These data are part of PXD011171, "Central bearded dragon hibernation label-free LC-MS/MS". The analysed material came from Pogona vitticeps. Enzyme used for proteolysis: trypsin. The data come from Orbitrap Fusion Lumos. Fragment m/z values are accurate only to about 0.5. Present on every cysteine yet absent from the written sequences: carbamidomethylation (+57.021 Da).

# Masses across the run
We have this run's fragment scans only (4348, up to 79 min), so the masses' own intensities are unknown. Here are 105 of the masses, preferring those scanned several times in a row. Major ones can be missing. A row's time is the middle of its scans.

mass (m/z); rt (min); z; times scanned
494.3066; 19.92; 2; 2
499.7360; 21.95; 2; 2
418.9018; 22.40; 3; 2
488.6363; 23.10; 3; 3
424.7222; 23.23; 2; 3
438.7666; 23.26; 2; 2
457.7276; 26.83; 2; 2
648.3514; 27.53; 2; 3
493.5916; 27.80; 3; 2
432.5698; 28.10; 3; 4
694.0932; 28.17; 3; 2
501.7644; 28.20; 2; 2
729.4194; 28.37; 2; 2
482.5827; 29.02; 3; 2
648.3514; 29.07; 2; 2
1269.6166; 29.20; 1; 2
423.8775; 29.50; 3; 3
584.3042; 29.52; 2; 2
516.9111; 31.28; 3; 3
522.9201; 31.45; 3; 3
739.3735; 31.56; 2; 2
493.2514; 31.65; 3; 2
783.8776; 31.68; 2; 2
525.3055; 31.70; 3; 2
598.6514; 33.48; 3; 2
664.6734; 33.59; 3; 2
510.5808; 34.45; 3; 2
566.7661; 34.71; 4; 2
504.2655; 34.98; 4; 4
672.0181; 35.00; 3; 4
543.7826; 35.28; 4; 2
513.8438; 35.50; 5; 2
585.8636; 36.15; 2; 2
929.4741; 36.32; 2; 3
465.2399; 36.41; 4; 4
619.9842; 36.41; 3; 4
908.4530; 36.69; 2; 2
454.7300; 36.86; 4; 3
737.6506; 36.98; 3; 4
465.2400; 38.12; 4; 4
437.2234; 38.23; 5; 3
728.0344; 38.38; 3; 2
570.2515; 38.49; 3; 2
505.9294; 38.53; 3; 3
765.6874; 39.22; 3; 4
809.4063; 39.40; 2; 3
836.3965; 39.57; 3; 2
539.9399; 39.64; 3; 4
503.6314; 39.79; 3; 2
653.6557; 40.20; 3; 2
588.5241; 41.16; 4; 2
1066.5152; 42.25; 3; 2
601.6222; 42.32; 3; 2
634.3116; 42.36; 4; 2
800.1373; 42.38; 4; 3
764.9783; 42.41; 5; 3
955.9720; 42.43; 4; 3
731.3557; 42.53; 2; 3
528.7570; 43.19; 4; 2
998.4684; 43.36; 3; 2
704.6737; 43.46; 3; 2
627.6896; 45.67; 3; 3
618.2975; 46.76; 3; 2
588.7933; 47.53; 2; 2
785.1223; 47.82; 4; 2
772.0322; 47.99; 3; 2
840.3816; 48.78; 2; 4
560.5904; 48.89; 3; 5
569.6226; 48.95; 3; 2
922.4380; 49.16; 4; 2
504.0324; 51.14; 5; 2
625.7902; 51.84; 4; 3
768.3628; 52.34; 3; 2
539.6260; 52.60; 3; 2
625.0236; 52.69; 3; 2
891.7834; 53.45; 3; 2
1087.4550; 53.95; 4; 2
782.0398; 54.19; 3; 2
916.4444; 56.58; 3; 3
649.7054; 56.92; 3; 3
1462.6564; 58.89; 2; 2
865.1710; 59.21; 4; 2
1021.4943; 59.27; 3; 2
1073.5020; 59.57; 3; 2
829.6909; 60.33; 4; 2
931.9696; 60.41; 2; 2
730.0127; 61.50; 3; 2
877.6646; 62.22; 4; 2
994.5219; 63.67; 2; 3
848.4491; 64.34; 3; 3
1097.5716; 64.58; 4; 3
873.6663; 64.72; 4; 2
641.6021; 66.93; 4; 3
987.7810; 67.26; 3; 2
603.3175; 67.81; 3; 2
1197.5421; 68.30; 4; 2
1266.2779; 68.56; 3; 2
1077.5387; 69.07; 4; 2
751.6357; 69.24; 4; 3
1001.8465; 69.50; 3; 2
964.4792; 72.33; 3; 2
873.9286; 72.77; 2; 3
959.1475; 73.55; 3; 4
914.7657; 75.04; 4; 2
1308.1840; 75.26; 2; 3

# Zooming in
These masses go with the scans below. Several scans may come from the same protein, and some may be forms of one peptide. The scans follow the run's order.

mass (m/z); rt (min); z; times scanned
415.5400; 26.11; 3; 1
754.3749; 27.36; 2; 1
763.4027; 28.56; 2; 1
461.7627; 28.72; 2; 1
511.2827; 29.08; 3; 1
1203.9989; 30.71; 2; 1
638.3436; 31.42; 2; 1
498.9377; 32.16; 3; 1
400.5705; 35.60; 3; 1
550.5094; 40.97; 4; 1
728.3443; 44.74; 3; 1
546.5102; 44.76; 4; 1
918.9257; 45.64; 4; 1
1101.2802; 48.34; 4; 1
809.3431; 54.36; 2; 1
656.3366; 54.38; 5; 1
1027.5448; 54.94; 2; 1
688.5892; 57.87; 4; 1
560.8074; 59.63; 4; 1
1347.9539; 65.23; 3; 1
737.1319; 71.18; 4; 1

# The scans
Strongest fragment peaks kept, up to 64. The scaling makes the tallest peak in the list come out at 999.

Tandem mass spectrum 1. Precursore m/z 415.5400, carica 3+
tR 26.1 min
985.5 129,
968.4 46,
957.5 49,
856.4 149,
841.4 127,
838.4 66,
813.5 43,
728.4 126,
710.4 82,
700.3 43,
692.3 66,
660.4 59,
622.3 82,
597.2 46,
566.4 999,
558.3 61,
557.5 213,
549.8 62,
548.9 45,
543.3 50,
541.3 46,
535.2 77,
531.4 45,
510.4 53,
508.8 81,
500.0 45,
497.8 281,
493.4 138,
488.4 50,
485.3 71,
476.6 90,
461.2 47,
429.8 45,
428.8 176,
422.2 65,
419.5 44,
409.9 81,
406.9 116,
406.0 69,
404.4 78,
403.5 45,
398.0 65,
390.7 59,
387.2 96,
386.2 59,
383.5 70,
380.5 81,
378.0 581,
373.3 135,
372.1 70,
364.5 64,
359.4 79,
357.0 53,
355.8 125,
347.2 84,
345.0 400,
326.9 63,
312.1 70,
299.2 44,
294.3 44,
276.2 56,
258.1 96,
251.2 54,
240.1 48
Marked peaks: 276.2 y2 +EK, 404.4 y3 +Q, 535.2 y4 +M, 622.3 y5 +S, 838.4 y7 +SE, 497.8 y8²⁺ +R, 566.4 y9²⁺ +H, 378.0 y9³⁺, 251.2 b2 +LH, 710.4 b6, 355.8 b6²⁺, 841.4 b7 +M, 485.3 b8²⁺ +Q, 549.8 b9²⁺ +E, 258.1 y2-H2O, 386.2 y3-H2O, 387.2 y3-NH3, 557.5 y9-H2O²⁺, 409.9 prec-H2O³⁺
Suggested sequence: LHRSESMQEK [99%]
Source protein: Synaptopodin 2-like protein (SYNPO2L, A0A6J0TH30)

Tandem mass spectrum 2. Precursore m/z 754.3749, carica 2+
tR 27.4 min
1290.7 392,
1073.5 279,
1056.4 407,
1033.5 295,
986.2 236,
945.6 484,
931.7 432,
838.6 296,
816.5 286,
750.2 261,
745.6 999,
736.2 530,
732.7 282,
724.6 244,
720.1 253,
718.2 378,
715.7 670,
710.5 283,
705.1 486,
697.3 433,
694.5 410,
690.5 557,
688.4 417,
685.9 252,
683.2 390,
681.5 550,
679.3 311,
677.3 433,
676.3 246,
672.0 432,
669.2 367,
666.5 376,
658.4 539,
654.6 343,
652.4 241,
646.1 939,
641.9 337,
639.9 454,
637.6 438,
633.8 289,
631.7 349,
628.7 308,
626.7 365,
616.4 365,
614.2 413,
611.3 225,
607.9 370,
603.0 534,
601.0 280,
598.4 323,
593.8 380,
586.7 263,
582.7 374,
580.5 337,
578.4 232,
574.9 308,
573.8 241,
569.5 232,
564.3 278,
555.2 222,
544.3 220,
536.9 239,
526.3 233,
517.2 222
Marked peaks: 688.4 y6, 816.5 y7 +K, 945.6 y8 +E, 1073.5 y9 +Q, 603.0 y10²⁺ +M, 1033.5 b9, 517.2 b9²⁺, 1290.7 b11 +KE, 745.6 prec-H2O²⁺
Suggested sequence: SESMQEKNVKEAK [99%]
Source protein: Synaptopodin 2-like protein (SYNPO2L, A0A6J0TH30)

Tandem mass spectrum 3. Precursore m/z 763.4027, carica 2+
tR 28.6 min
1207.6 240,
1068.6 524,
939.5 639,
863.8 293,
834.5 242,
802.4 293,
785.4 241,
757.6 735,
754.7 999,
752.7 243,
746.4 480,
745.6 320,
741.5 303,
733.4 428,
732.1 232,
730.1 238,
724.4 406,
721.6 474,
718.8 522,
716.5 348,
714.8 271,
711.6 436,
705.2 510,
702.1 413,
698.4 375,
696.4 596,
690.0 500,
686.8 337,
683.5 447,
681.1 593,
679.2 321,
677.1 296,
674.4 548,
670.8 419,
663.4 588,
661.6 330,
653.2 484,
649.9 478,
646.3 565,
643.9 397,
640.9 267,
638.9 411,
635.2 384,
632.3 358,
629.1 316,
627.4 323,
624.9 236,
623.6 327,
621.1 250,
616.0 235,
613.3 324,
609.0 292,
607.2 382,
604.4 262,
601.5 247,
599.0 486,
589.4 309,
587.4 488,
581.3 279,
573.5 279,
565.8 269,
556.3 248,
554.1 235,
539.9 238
Marked peaks: 674.4 y7, 802.4 y8 +Q, 939.5 y9 +H, 1068.6 y10 +E, 599.0 y11²⁺ +K, 663.4 y12²⁺ +E, 587.4 b5, 724.4 b6 +H, 1207.6 b11, 604.4 b11²⁺, 834.5 b7-H2O, 754.7 prec-H2O²⁺
Suggested sequence: SLEKEHQGVQATAK [99%]
Source protein: Cytospin-B isoform X1 (SPECC1, A0ABM5ENK7)

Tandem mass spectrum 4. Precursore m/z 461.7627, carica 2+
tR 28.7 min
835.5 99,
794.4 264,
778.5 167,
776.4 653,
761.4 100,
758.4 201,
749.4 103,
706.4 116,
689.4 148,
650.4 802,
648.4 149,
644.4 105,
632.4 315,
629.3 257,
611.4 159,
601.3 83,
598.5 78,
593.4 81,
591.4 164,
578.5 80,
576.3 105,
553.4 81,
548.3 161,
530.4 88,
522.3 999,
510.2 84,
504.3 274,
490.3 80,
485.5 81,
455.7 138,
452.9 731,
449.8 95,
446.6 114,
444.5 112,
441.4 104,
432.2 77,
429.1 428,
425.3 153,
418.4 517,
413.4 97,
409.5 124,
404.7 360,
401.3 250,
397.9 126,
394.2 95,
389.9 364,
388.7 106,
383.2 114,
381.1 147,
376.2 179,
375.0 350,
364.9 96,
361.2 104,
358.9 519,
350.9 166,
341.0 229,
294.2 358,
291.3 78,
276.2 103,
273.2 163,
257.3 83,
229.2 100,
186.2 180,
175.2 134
Marked peaks: 294.2 y2 +FK, 425.3 y3 +M, 522.3 y4 +P, 650.4 y5 +K, 778.5 y6 +K, 389.9 y6²⁺, 835.5 y7 +G, 418.4 y7²⁺, 273.2 b3 +SGK, 401.3 b4 +K, 629.3 b6 +PM, 776.4 b7 +F, 276.2 y2-H2O, 761.4 y6-NH3, 611.4 b6-H2O, 758.4 b7-H2O, 452.9 prec-H2O²⁺
Suggested sequence: SGKKPMFK [99%]
Source protein: Synaptopodin 2-like protein (SYNPO2L, A0A6J0TH30)

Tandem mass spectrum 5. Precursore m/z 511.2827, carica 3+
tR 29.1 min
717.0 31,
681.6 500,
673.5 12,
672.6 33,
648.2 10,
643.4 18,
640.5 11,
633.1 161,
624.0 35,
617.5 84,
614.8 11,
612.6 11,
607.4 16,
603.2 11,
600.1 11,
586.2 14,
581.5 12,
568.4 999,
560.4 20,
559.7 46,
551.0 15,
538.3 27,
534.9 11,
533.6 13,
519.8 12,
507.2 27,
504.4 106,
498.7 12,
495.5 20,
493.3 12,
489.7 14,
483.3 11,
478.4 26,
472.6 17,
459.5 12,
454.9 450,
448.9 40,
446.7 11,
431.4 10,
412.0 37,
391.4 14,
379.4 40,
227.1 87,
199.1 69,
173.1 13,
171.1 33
Marked peaks: 568.4 y9²⁺, 633.1 y10²⁺ +E, 681.6 y11²⁺ +P, 717.0 y12²⁺ +A, 478.4 y12³⁺, 171.1 b2 +VA, 624.0 y10-H2O²⁺, 454.9 y11³⁺ or y7²⁺
Suggested sequence: VAPEPEQPPRRQK [99%]
Source protein: Synaptopodin 2-like protein (SYNPO2L, A0A6J0TH30)

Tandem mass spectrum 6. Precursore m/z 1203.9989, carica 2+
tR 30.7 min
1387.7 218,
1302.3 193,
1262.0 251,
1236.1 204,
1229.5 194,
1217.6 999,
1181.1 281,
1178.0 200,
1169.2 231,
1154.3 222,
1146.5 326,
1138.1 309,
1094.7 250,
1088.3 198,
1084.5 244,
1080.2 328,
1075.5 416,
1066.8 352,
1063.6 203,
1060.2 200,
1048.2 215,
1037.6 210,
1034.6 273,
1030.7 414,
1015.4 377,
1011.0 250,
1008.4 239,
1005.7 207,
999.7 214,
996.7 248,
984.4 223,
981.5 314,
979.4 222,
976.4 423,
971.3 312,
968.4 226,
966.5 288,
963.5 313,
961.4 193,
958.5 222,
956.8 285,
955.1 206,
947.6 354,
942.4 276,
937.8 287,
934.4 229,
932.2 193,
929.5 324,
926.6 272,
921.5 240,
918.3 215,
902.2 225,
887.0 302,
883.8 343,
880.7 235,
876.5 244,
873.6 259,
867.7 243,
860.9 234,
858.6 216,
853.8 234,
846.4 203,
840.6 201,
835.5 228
Marked peaks: none
Suggested sequence: not identified

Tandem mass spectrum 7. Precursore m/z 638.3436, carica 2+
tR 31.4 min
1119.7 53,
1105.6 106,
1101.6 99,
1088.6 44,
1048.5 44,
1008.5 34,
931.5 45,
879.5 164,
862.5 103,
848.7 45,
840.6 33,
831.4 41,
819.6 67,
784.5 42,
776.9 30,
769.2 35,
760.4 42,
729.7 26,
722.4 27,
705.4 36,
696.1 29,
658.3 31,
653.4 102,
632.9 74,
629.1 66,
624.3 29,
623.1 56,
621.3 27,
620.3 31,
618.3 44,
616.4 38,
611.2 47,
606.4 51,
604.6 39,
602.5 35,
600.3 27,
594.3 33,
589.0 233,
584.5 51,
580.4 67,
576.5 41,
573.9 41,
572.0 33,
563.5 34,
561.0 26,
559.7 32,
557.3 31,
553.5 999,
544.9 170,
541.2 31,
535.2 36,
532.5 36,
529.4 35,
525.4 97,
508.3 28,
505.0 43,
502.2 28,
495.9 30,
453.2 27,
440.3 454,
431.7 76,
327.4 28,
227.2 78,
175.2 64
Compared with scan 5, this peptide measures about 256.15 Da lighter. Moved by the same mass, divided by the ion's charge: that scan's y9²⁺ to 440.3 (y7²⁺ here), y11²⁺ to 553.5 (y9²⁺ here), y12²⁺ to 589.0 (y10²⁺ here).
Marked peaks: 175.2 y1 +R, 525.4 y4 +PPR, 653.4 y5 +Q, 879.5 y7 +PE, 440.3 y7²⁺, 1008.5 y8 +E, 1105.6 y9 +P, 553.5 y9²⁺, 589.0 y10²⁺ +A, 1101.6 b10, 508.3 y4-NH3, 862.5 y7-NH3, 1088.6 y9-NH3, 831.4 b8-NH3
Suggested sequence: VAPEPEQPPRR [99%]
Source protein: Synaptopodin 2-like protein (SYNPO2L, A0A6J0TH30)

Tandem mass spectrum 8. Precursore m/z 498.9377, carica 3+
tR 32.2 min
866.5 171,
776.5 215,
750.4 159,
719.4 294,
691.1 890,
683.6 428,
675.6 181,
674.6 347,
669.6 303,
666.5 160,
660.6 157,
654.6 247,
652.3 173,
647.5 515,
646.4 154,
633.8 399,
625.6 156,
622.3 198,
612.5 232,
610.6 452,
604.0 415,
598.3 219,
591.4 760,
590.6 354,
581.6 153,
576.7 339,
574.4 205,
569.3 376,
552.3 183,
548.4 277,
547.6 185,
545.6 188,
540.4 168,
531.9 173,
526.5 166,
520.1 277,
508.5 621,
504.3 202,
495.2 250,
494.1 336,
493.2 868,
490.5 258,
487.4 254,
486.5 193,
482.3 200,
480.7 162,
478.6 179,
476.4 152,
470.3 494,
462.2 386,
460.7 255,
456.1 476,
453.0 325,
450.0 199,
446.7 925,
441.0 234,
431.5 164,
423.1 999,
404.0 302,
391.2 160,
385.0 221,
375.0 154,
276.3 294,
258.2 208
Marked peaks: 276.3 y2 +EK, 504.3 y4 +VE, 591.4 y5 +S, 719.4 y6 +K, 866.5 y7 +F, 776.5 b7, 453.0 b8²⁺ +K, 610.6 b11²⁺ +SVE, 258.2 y2-H2O, 493.2 prec-H2O³⁺
Suggested sequence: SGKKPMFKSVEEK [99%]
Source protein: Synaptopodin 2-like protein (SYNPO2L, A0A6J0TH30)

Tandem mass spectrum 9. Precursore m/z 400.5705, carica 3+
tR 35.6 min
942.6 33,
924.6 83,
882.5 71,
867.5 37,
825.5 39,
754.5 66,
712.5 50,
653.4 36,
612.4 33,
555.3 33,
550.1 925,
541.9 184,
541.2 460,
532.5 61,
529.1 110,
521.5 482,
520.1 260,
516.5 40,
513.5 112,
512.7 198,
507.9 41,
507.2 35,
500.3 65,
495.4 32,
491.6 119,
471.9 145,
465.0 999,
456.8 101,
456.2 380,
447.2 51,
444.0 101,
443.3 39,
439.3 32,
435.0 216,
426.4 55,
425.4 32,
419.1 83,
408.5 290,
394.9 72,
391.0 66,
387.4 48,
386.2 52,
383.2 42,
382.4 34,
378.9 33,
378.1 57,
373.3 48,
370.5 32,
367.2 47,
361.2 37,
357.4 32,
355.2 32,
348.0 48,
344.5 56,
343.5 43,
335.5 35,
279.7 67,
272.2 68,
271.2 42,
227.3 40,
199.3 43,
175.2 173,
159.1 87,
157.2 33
Marked peaks: 175.2 y1 +R, 344.5 y5²⁺, 408.5 y6²⁺ +Q, 465.0 y7²⁺ +L, 521.5 y8²⁺ +I, 550.1 y9²⁺ +G, 159.1 b2 +TG, 272.2 b3 +I, 456.2 y7-H2O²⁺ or y7-NH3²⁺
Suggested sequence: TGILQEARRR [99%]
Source protein: Synaptopodin 2-like protein (SYNPO2L, A0A6J0TH30)

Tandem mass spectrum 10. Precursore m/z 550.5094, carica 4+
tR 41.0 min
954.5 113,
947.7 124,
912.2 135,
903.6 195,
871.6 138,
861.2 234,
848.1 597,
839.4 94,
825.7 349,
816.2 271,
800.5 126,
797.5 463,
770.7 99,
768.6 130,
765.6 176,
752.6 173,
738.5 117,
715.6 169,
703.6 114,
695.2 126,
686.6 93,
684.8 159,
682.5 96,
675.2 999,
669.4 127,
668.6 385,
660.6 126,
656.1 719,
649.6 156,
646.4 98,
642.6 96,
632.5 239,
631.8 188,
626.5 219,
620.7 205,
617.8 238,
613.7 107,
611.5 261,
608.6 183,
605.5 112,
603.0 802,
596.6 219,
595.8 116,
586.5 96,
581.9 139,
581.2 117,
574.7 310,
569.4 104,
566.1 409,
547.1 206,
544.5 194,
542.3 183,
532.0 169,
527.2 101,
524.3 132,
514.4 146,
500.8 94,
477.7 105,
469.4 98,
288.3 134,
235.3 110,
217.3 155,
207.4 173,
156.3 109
Marked peaks: 954.5 y8, 595.8 y10²⁺ +HV, 797.5 y14²⁺, 848.1 y15²⁺ +T, 566.1 y15³⁺, 912.2 y16²⁺ +Q, 947.7 y17²⁺ +A, 235.3 b2 +FS, 871.6 b16²⁺
Suggested sequence: FSAAQTGM(ox)QAHVWRPGSSQH [99%]
Source protein: Synaptopodin 2-like protein (SYNPO2L, A0A6J0TH30)

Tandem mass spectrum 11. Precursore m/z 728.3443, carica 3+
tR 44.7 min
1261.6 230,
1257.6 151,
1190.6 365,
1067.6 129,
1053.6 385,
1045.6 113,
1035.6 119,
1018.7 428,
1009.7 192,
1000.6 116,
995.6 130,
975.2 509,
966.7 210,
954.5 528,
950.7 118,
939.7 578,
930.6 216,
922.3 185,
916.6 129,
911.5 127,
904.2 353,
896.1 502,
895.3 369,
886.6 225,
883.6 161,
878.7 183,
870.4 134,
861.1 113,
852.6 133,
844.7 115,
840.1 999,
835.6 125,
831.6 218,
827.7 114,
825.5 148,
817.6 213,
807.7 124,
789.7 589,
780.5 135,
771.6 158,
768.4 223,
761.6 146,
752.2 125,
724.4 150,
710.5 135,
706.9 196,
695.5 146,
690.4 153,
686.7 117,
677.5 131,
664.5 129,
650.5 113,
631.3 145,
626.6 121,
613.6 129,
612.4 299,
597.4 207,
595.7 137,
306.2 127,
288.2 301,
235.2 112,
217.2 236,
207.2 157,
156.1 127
Compared with scan 10, this peptide measures about 16.00 Da lighter. Shared peaks include that scan's b2 and y8. Shifted by that mass, divided by the ion's charge: that scan's y14²⁺ to 789.7, y15²⁺ to 840.1, y16²⁺ to 904.2, y17²⁺ to 939.7.
Marked peaks: 156.1 y1 +H, 612.4 y6, 768.4 y7 +R, 954.5 y8 +W, 1053.6 y9 +V, 1190.6 y10 +H, 1261.6 y11 +A, 631.3 y11²⁺, 695.5 y12²⁺ +Q, 789.7 y14²⁺ +GM, 840.1 y15²⁺ +T, 904.2 y16²⁺ +Q, 939.7 y17²⁺ +A, 975.2 y18²⁺ +A, 1018.7 y19²⁺ +S, 235.2 b2 +FS, 306.2 b3 +A, 950.7 b18²⁺, 1035.6 y9-H2O, 780.5 y14-H2O²⁺, 930.6 y17-H2O²⁺, 217.2 b2-H2O, 288.2 b3-H2O, 207.2 a2, 613.6 y6+i
Suggested sequence: FSAAQTGMQAHVWRPGSSQH [99%]
Source protein: Synaptopodin 2-like protein (SYNPO2L, A0A6J0TH30)

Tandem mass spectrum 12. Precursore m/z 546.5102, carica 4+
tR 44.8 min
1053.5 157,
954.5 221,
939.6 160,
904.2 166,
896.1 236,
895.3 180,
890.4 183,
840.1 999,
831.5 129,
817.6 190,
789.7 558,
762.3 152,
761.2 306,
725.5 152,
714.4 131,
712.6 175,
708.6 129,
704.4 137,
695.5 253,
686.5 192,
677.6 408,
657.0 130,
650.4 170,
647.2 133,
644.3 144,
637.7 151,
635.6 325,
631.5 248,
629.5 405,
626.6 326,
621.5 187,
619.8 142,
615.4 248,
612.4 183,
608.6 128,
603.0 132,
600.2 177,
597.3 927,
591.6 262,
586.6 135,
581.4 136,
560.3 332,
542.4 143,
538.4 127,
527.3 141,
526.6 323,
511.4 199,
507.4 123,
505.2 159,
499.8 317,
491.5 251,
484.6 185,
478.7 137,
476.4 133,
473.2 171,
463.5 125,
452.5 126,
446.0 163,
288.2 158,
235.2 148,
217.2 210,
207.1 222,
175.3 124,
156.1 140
The same neutral mass as scan 11, at another charge and at about the same time. Shared peaks include scan 11's y8, y9, y11²⁺, y12²⁺, y14²⁺, y15²⁺, y16²⁺ and y17²⁺.
Marked peaks: 156.1 y1 +H, 612.4 y6, 954.5 y8 +WR, 1053.5 y9 +V, 631.5 y11²⁺ +AH, 695.5 y12²⁺ +Q, 761.2 y13²⁺ +M, 789.7 y14²⁺ +G, 526.6 y14³⁺, 840.1 y15²⁺ +T, 560.3 y15³⁺, 904.2 y16²⁺ +Q, 939.6 y17²⁺ +A, 626.6 y17³⁺, 235.2 b2 +FS, 505.2 b5 +AAQ, 615.4 b12²⁺, 708.6 b13²⁺ +W, 217.2 b2-H2O, 288.2 b3-H2O, 207.1 a2
Suggested sequence: FSAAQTGMQAHVWRPGSSQH [99%]
Source protein: Synaptopodin 2-like protein (SYNPO2L, A0A6J0TH30)

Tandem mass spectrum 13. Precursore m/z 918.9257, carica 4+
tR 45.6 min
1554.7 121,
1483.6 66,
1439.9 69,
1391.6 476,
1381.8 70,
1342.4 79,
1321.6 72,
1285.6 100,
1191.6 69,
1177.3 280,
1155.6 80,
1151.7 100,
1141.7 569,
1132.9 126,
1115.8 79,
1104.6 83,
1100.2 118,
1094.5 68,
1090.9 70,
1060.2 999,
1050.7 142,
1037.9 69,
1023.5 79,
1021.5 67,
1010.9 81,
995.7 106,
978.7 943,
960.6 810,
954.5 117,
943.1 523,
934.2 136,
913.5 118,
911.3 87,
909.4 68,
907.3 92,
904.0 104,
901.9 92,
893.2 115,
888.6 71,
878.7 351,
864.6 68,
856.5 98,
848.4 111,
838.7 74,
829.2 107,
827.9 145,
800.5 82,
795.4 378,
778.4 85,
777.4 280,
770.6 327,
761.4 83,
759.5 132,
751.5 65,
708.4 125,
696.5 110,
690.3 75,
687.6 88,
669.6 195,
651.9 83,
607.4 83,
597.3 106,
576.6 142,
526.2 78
Marked peaks: 1151.7 y9, 576.6 y9²⁺, 669.6 y11²⁺ +AD, 770.6 y13²⁺ +SD, 827.9 y14²⁺ +D, 878.7 y15²⁺ +T, 943.1 y16²⁺ +E, 978.7 y17²⁺ +A, 1060.2 y18²⁺ +Y, 1141.7 y19²⁺ +Y, 1177.3 y20²⁺ +A, 1439.9 y25²⁺, 960.6 y25³⁺, 1483.6 y26²⁺ +S, 607.4 b5, 708.4 b6 +T, 795.4 b7 +S, 1104.6 b10 +PPD, 1191.6 b11 +S, 696.5 b13²⁺ +EA, 1554.7 b14 +Y, 934.2 y16-H2O²⁺, 690.3 b6-H2O, 777.4 b7-H2O, 1391.6 b13 or y24²⁺, 778.4 b7-H2O+i
Suggested sequence: HLENITSPPDSEAYYAETDSDADNIAQEKHRR [99%]
Source protein: Synaptopodin 2-like protein (SYNPO2L, A0A6J0TH30)

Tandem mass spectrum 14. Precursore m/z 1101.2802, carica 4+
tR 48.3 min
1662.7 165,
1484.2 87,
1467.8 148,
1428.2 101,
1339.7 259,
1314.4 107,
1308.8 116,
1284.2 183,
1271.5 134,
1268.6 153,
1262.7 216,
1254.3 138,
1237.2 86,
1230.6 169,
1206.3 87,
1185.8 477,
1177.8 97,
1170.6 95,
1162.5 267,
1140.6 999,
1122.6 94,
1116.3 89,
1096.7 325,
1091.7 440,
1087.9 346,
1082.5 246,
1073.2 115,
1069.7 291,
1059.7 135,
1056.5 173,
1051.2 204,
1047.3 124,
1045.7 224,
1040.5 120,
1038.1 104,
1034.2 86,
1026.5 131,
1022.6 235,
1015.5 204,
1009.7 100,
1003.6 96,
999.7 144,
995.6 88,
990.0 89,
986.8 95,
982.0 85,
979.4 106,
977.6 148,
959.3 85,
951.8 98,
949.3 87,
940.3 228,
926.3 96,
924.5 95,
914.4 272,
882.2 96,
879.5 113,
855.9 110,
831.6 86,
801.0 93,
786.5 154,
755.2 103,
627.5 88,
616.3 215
Marked peaks: 616.3 y6, 786.5 y8 +GL, 914.4 y9 +Q, 1140.6 y11 +PE, 1268.6 y12 +Q, 1339.7 y13 +A, 1467.8 y14 +Q, 855.9 y16²⁺ +DK, 1073.2 y20²⁺, 1185.8 y22²⁺ +PK, 1314.4 y24²⁺ +EK, 1428.2 y26²⁺ +DI, 1056.5 b9, 1170.6 b10 +N, 1271.5 b11 +T, 1662.7 b14 +YLD, 1262.7 b21²⁺, 1026.5 y10-NH3, 1122.6 y11-H2O, 1096.7 prec-H2O⁴⁺
Suggested sequence: SLTNHSDWDNTYLDIEKPKEHPADKQAQPEQGLPEASGR [99%]
Source protein: Synaptopodin 2-like protein (SYNPO2L, A0A6J0TH30)

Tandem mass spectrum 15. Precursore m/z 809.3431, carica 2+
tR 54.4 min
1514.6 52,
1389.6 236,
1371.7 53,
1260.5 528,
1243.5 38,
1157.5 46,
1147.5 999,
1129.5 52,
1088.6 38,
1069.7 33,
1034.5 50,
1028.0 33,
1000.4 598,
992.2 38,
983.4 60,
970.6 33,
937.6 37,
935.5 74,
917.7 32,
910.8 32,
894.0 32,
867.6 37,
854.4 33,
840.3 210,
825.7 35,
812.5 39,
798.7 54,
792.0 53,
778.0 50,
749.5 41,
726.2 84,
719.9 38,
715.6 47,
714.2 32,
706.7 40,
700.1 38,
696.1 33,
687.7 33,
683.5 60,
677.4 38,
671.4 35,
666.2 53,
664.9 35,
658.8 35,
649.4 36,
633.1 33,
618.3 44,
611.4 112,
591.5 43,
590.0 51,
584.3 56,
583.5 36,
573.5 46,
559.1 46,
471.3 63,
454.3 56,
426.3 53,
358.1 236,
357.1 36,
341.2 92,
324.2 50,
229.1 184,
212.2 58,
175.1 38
Marked peaks: 175.1 y1 +R, 611.4 y4 +CYL, 726.2 y5 +D, 840.3 y6 +N, 1000.4 y7 +C, 1147.5 y8 +F, 1260.5 y9 +L, 1389.6 y10 +E, 229.1 b2 +NN, 358.1 b3 +E, 471.3 b4 +L, 618.3 b5 +F, 983.4 y7-NH3, 1129.5 y8-H2O, 1243.5 y9-NH3, 1371.7 y10-H2O, 212.2 b2-NH3, 341.2 b3-NH3, 454.3 b4-NH3
Suggested sequence: NNELFCNDCYLR [99%]
Source protein: LIM domain only protein 7 isoform X1 (LMO7, A0A6J0SS07)

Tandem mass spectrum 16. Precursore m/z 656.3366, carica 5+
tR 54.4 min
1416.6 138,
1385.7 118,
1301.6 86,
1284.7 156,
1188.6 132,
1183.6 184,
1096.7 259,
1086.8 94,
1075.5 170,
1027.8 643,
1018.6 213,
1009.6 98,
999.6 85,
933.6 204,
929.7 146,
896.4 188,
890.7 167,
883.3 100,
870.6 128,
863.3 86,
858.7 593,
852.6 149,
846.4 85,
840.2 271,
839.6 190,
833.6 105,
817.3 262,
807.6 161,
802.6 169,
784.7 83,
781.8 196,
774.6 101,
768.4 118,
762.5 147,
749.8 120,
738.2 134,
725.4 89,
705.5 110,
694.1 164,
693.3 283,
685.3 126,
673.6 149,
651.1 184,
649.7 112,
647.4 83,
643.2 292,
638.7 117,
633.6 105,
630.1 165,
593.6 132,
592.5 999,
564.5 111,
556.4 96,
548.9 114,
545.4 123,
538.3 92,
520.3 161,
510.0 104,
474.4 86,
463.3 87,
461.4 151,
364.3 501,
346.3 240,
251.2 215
Marked peaks: 346.3 y3 +QAK, 474.4 y4 +K, 545.4 y5 +A, 673.6 y6 +K, 802.6 y7 +E, 933.6 y8 +M, 1096.7 y9 +Y, 548.9 y9²⁺, 1183.6 y10 +S, 1284.7 y11 +T, 643.2 y11²⁺, 1385.7 y12 +T, 807.6 y14²⁺ +DL, 929.7 y16²⁺ +DE, 1027.8 y18²⁺ +PV, 858.7 y23³⁺, 251.2 b2 +HL, 364.3 b3 +I, 461.4 b4 +P, 592.5 b5 +M, 705.5 b6 +I, 762.5 b7 +G, 890.7 b16²⁺, 768.4 b14²⁺ or y20-H2O³⁺, 593.6 b5+i
Suggested sequence: HLIPMIGPVEHPVDEDLTTSYMEKAKQAK [99%]
Source protein: Synaptopodin 2-like protein (SYNPO2L, A0A6J0TH30)

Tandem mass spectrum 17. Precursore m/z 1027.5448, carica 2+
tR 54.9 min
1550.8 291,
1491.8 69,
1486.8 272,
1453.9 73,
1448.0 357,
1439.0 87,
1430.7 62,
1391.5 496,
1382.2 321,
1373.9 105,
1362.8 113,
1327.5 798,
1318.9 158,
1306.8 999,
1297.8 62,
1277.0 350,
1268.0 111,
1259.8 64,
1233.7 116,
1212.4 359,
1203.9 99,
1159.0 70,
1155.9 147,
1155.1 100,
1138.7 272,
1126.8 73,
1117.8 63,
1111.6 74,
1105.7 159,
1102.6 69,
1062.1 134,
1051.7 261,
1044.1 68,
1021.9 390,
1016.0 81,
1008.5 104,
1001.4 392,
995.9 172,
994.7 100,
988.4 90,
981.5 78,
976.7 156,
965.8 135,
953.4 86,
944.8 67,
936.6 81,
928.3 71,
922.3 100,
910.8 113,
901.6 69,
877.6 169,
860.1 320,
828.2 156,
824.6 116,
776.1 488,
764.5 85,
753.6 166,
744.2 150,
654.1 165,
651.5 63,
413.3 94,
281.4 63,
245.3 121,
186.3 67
Marked peaks: 753.6 y7, 824.6 y8 +A, 994.7 y10 +GL, 1051.7 y11 +G, 1138.7 y12 +S, 1306.8 y14 +PA, 654.1 y14²⁺, 1453.9 y15 +M(ox), 1550.8 y16 +P, 776.1 y16²⁺, 860.1 y18²⁺ +PA, 910.8 y19²⁺ +T, 976.7 y10-H2O, 901.6 y19-H2O²⁺
Suggested sequence: FSTPAPM(ox)PASGGLAPTVLAPR [99%]
Source protein: Synaptopodin 2-like protein (SYNPO2L, A0A6J0TH30)

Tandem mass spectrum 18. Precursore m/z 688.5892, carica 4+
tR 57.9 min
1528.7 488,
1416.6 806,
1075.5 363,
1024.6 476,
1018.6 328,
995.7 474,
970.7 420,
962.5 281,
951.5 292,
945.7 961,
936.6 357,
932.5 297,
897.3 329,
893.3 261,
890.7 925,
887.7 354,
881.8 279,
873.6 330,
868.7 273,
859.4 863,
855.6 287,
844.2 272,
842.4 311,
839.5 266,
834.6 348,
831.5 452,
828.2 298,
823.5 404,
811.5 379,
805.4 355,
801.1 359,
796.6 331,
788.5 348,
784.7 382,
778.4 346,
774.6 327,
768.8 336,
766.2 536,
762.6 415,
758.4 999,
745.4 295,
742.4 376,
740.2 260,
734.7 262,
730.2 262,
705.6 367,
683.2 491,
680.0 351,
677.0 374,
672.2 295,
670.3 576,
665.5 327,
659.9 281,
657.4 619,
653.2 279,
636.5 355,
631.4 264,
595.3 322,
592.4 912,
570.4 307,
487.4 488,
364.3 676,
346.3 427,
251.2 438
Compared with scan 16, the neutral mass is about 526.32 Da lighter. Recurring here: that scan's b2, b3, b5, b6, b7 and b16²⁺. Moved by the same mass, divided by the ion's charge: that scan's y9 to 570.4 (y4 here), y10 to 657.4 (y5 here), y11 to 758.4 (y6 here), y12 to 859.4 (y7 here), y23³⁺ to 683.2 (y18³⁺ here).
Marked peaks: 570.4 y4, 657.4 y5 +S, 758.4 y6 +T, 859.4 y7 +T, 897.3 y15²⁺, 995.7 y17²⁺ +PV, 683.2 y18³⁺ +G, 834.6 y22³⁺, 251.2 b2 +HL, 364.3 b3 +I, 592.4 b5 +PM, 705.6 b6 +I, 762.6 b7 +G, 768.8 b14²⁺, 890.7 b16²⁺ +ED, 665.5 b18³⁺ +LT, 346.3 b3-H2O, 881.8 b16-H2O²⁺
Suggested sequence: HLIPMIGPVEHPVDEDLTTSYMEK [99%]
Source protein: Synaptopodin 2-like protein (SYNPO2L, A0A6J0TH30)

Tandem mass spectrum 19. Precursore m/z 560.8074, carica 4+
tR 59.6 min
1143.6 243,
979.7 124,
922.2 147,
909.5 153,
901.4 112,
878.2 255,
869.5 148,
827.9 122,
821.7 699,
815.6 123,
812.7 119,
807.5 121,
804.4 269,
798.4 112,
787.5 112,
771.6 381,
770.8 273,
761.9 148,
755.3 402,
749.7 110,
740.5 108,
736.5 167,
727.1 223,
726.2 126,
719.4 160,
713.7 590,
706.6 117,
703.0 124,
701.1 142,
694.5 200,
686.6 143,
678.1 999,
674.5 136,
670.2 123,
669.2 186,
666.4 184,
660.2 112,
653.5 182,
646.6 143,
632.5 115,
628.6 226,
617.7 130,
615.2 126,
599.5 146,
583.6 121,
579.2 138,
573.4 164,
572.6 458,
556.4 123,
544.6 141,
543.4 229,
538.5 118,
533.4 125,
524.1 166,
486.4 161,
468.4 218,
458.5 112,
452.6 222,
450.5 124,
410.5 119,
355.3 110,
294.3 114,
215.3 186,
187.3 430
Marked peaks: 294.3 y2 +FK, 538.5 y4 +LM, 694.5 y6 +GV, 909.5 y8 +SK, 524.1 y9²⁺ +H, 1143.6 y10 +P, 572.6 y10²⁺, 678.1 y12²⁺ +PN, 452.6 y12³⁺, 713.7 y13²⁺ +A, 821.7 y15²⁺ +TD, 878.2 y16²⁺ +L, 215.3 b2 +TI, 486.4 b5 +ASL, 599.5 b6 +L, 815.6 b8 +TD, 666.4 b13²⁺, 355.3 b4-H2O, 468.4 b5-H2O, 701.1 b14-H2O²⁺, 187.3 a2
Suggested sequence: TIASLLTDAPNPHSKGVLMFK [99%]
Source protein: Synaptopodin 2-like protein (SYNPO2L, A0A6J0TH30)

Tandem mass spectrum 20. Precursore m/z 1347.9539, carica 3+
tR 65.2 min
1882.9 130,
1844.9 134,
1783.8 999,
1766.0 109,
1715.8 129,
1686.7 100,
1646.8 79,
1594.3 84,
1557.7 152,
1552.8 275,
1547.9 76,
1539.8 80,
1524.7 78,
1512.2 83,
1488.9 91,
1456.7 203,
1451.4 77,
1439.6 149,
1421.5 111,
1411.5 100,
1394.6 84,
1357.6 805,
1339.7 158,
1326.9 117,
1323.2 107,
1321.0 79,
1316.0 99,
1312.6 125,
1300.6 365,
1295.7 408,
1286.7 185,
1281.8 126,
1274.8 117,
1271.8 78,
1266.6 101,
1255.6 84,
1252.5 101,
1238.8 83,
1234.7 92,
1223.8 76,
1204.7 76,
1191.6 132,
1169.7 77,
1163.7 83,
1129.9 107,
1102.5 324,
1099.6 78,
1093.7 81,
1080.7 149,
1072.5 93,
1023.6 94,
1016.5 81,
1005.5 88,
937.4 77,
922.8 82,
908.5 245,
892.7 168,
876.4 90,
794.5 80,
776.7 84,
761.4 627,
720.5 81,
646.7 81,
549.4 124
Marked peaks: 549.4 y4, 761.4 y6 +PD, 876.4 y7 +D, 1102.5 y9 +PE, 1300.6 y11 +PT, 1357.6 y12 +G, 1456.7 y13 +V, 1557.7 y14 +T, 1686.7 y15 +E, 1783.8 y16 +P, 892.7 y16²⁺, 1882.9 y17 +V, 1099.6 y19²⁺ +WE, 1281.8 y34³⁺, 794.5 b9, 908.5 b10 +N, 1191.6 b13 +PGE, 1439.6 b15 +TF, 720.5 b15²⁺, 1552.8 b16 +I, 1715.8 b17 +Y, 1844.9 b18 +E, 1080.7 b20²⁺ +WE, 1129.9 b21²⁺ +V, 1539.8 y14-H2O, 1169.7 b22-H2O²⁺, 1524.7 a16, 1005.5 b11 or y8
Suggested sequence: GAASPSSHVNPGETFIYEWEVPETVGPTPEDPDCLTR [99%]
Source protein: ferroxidase (CP, A0ABM5G3C7)

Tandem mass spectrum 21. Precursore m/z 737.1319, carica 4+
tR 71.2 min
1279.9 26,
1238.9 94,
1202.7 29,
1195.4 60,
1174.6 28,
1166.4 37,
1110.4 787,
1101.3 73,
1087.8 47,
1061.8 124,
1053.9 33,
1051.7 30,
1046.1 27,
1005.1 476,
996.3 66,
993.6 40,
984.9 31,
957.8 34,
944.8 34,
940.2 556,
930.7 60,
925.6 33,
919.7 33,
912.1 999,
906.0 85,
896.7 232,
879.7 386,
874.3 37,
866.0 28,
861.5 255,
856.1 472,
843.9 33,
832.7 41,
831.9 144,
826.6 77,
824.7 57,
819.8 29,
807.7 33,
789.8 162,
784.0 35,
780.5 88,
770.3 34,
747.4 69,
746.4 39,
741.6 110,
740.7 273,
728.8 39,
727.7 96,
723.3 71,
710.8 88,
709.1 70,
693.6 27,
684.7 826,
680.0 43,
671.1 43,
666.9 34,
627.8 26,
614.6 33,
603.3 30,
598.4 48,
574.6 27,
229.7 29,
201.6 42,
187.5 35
Marked peaks: 789.8 y8, 1087.8 y11 +AAR, 1202.7 y12 +D, 780.5 y15²⁺ +DLE, 1005.1 y19²⁺, 1061.8 y20²⁺ +I, 1110.4 y21²⁺ +P, 740.7 y21³⁺, 1238.9 y24²⁺ +SGL, 727.7 b7, 728.8 b7+i
Suggested sequence: ILNESGLPIMSACDLEDAARKAVASVSK [90%]
Source protein: Succinate--CoA ligase [GDP-forming] subunit beta, mitochondrial (SUCLG2, A0A6J0UGX2)

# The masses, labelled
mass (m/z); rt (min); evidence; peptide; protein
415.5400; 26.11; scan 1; LHRSESMQEK; SYNPO2L
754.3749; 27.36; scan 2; SESMQEKNVKEAK; SYNPO2L
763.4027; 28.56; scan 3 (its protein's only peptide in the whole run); SLEKEHQGVQATAK; SPECC1 (rests on one peptide)
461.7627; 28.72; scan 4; SGKKPMFK; SYNPO2L
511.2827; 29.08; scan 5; VAPEPEQPPRRQK; SYNPO2L
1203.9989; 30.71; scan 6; unknown; -
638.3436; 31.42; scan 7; VAPEPEQPPRR; SYNPO2L
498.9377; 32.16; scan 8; SGKKPMFKSVEEK; SYNPO2L
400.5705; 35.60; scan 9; TGILQEARRR; SYNPO2L
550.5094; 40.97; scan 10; FSAAQTGM(ox)QAHVWRPGSSQH; SYNPO2L
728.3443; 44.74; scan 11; FSAAQTGMQAHVWRPGSSQH; SYNPO2L
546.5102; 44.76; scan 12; FSAAQTGMQAHVWRPGSSQH; SYNPO2L
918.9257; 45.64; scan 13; HLENITSPPDSEAYYAETDSDADNIAQEKHRR; SYNPO2L
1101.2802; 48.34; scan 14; SLTNHSDWDNTYLDIEKPKEHPADKQAQPEQGLPEASGR; SYNPO2L
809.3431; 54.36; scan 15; NNELFCNDCYLR; LMO7
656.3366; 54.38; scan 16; HLIPMIGPVEHPVDEDLTTSYMEKAKQAK; SYNPO2L
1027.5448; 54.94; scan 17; FSTPAPM(ox)PASGGLAPTVLAPR; SYNPO2L
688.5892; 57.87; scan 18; HLIPMIGPVEHPVDEDLTTSYMEK; SYNPO2L
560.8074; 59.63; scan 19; TIASLLTDAPNPHSKGVLMFK; SYNPO2L
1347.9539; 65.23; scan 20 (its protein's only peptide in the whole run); GAASPSSHVNPGETFIYEWEVPETVGPTPEDPDCLTR; ferroxidase (A0ABM5G3C7) (rests on one peptide)
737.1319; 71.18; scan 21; ILNESGLPIMSACDLEDAARKAVASVSK; SUCLG2

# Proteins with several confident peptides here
- Scans 1, 2, 4, 5, 7, 8, 9, 10, 11, 12, 13, 14, 16, 17, 18 and 19: 14 peptides of Synaptopodin 2-like protein (SYNPO2L, A0A6J0TH30). These scans cover residues 135-179, 279-323, 328-348, 395-433, 715-737, 969-989 and 1054-1073 of its 1073 residues.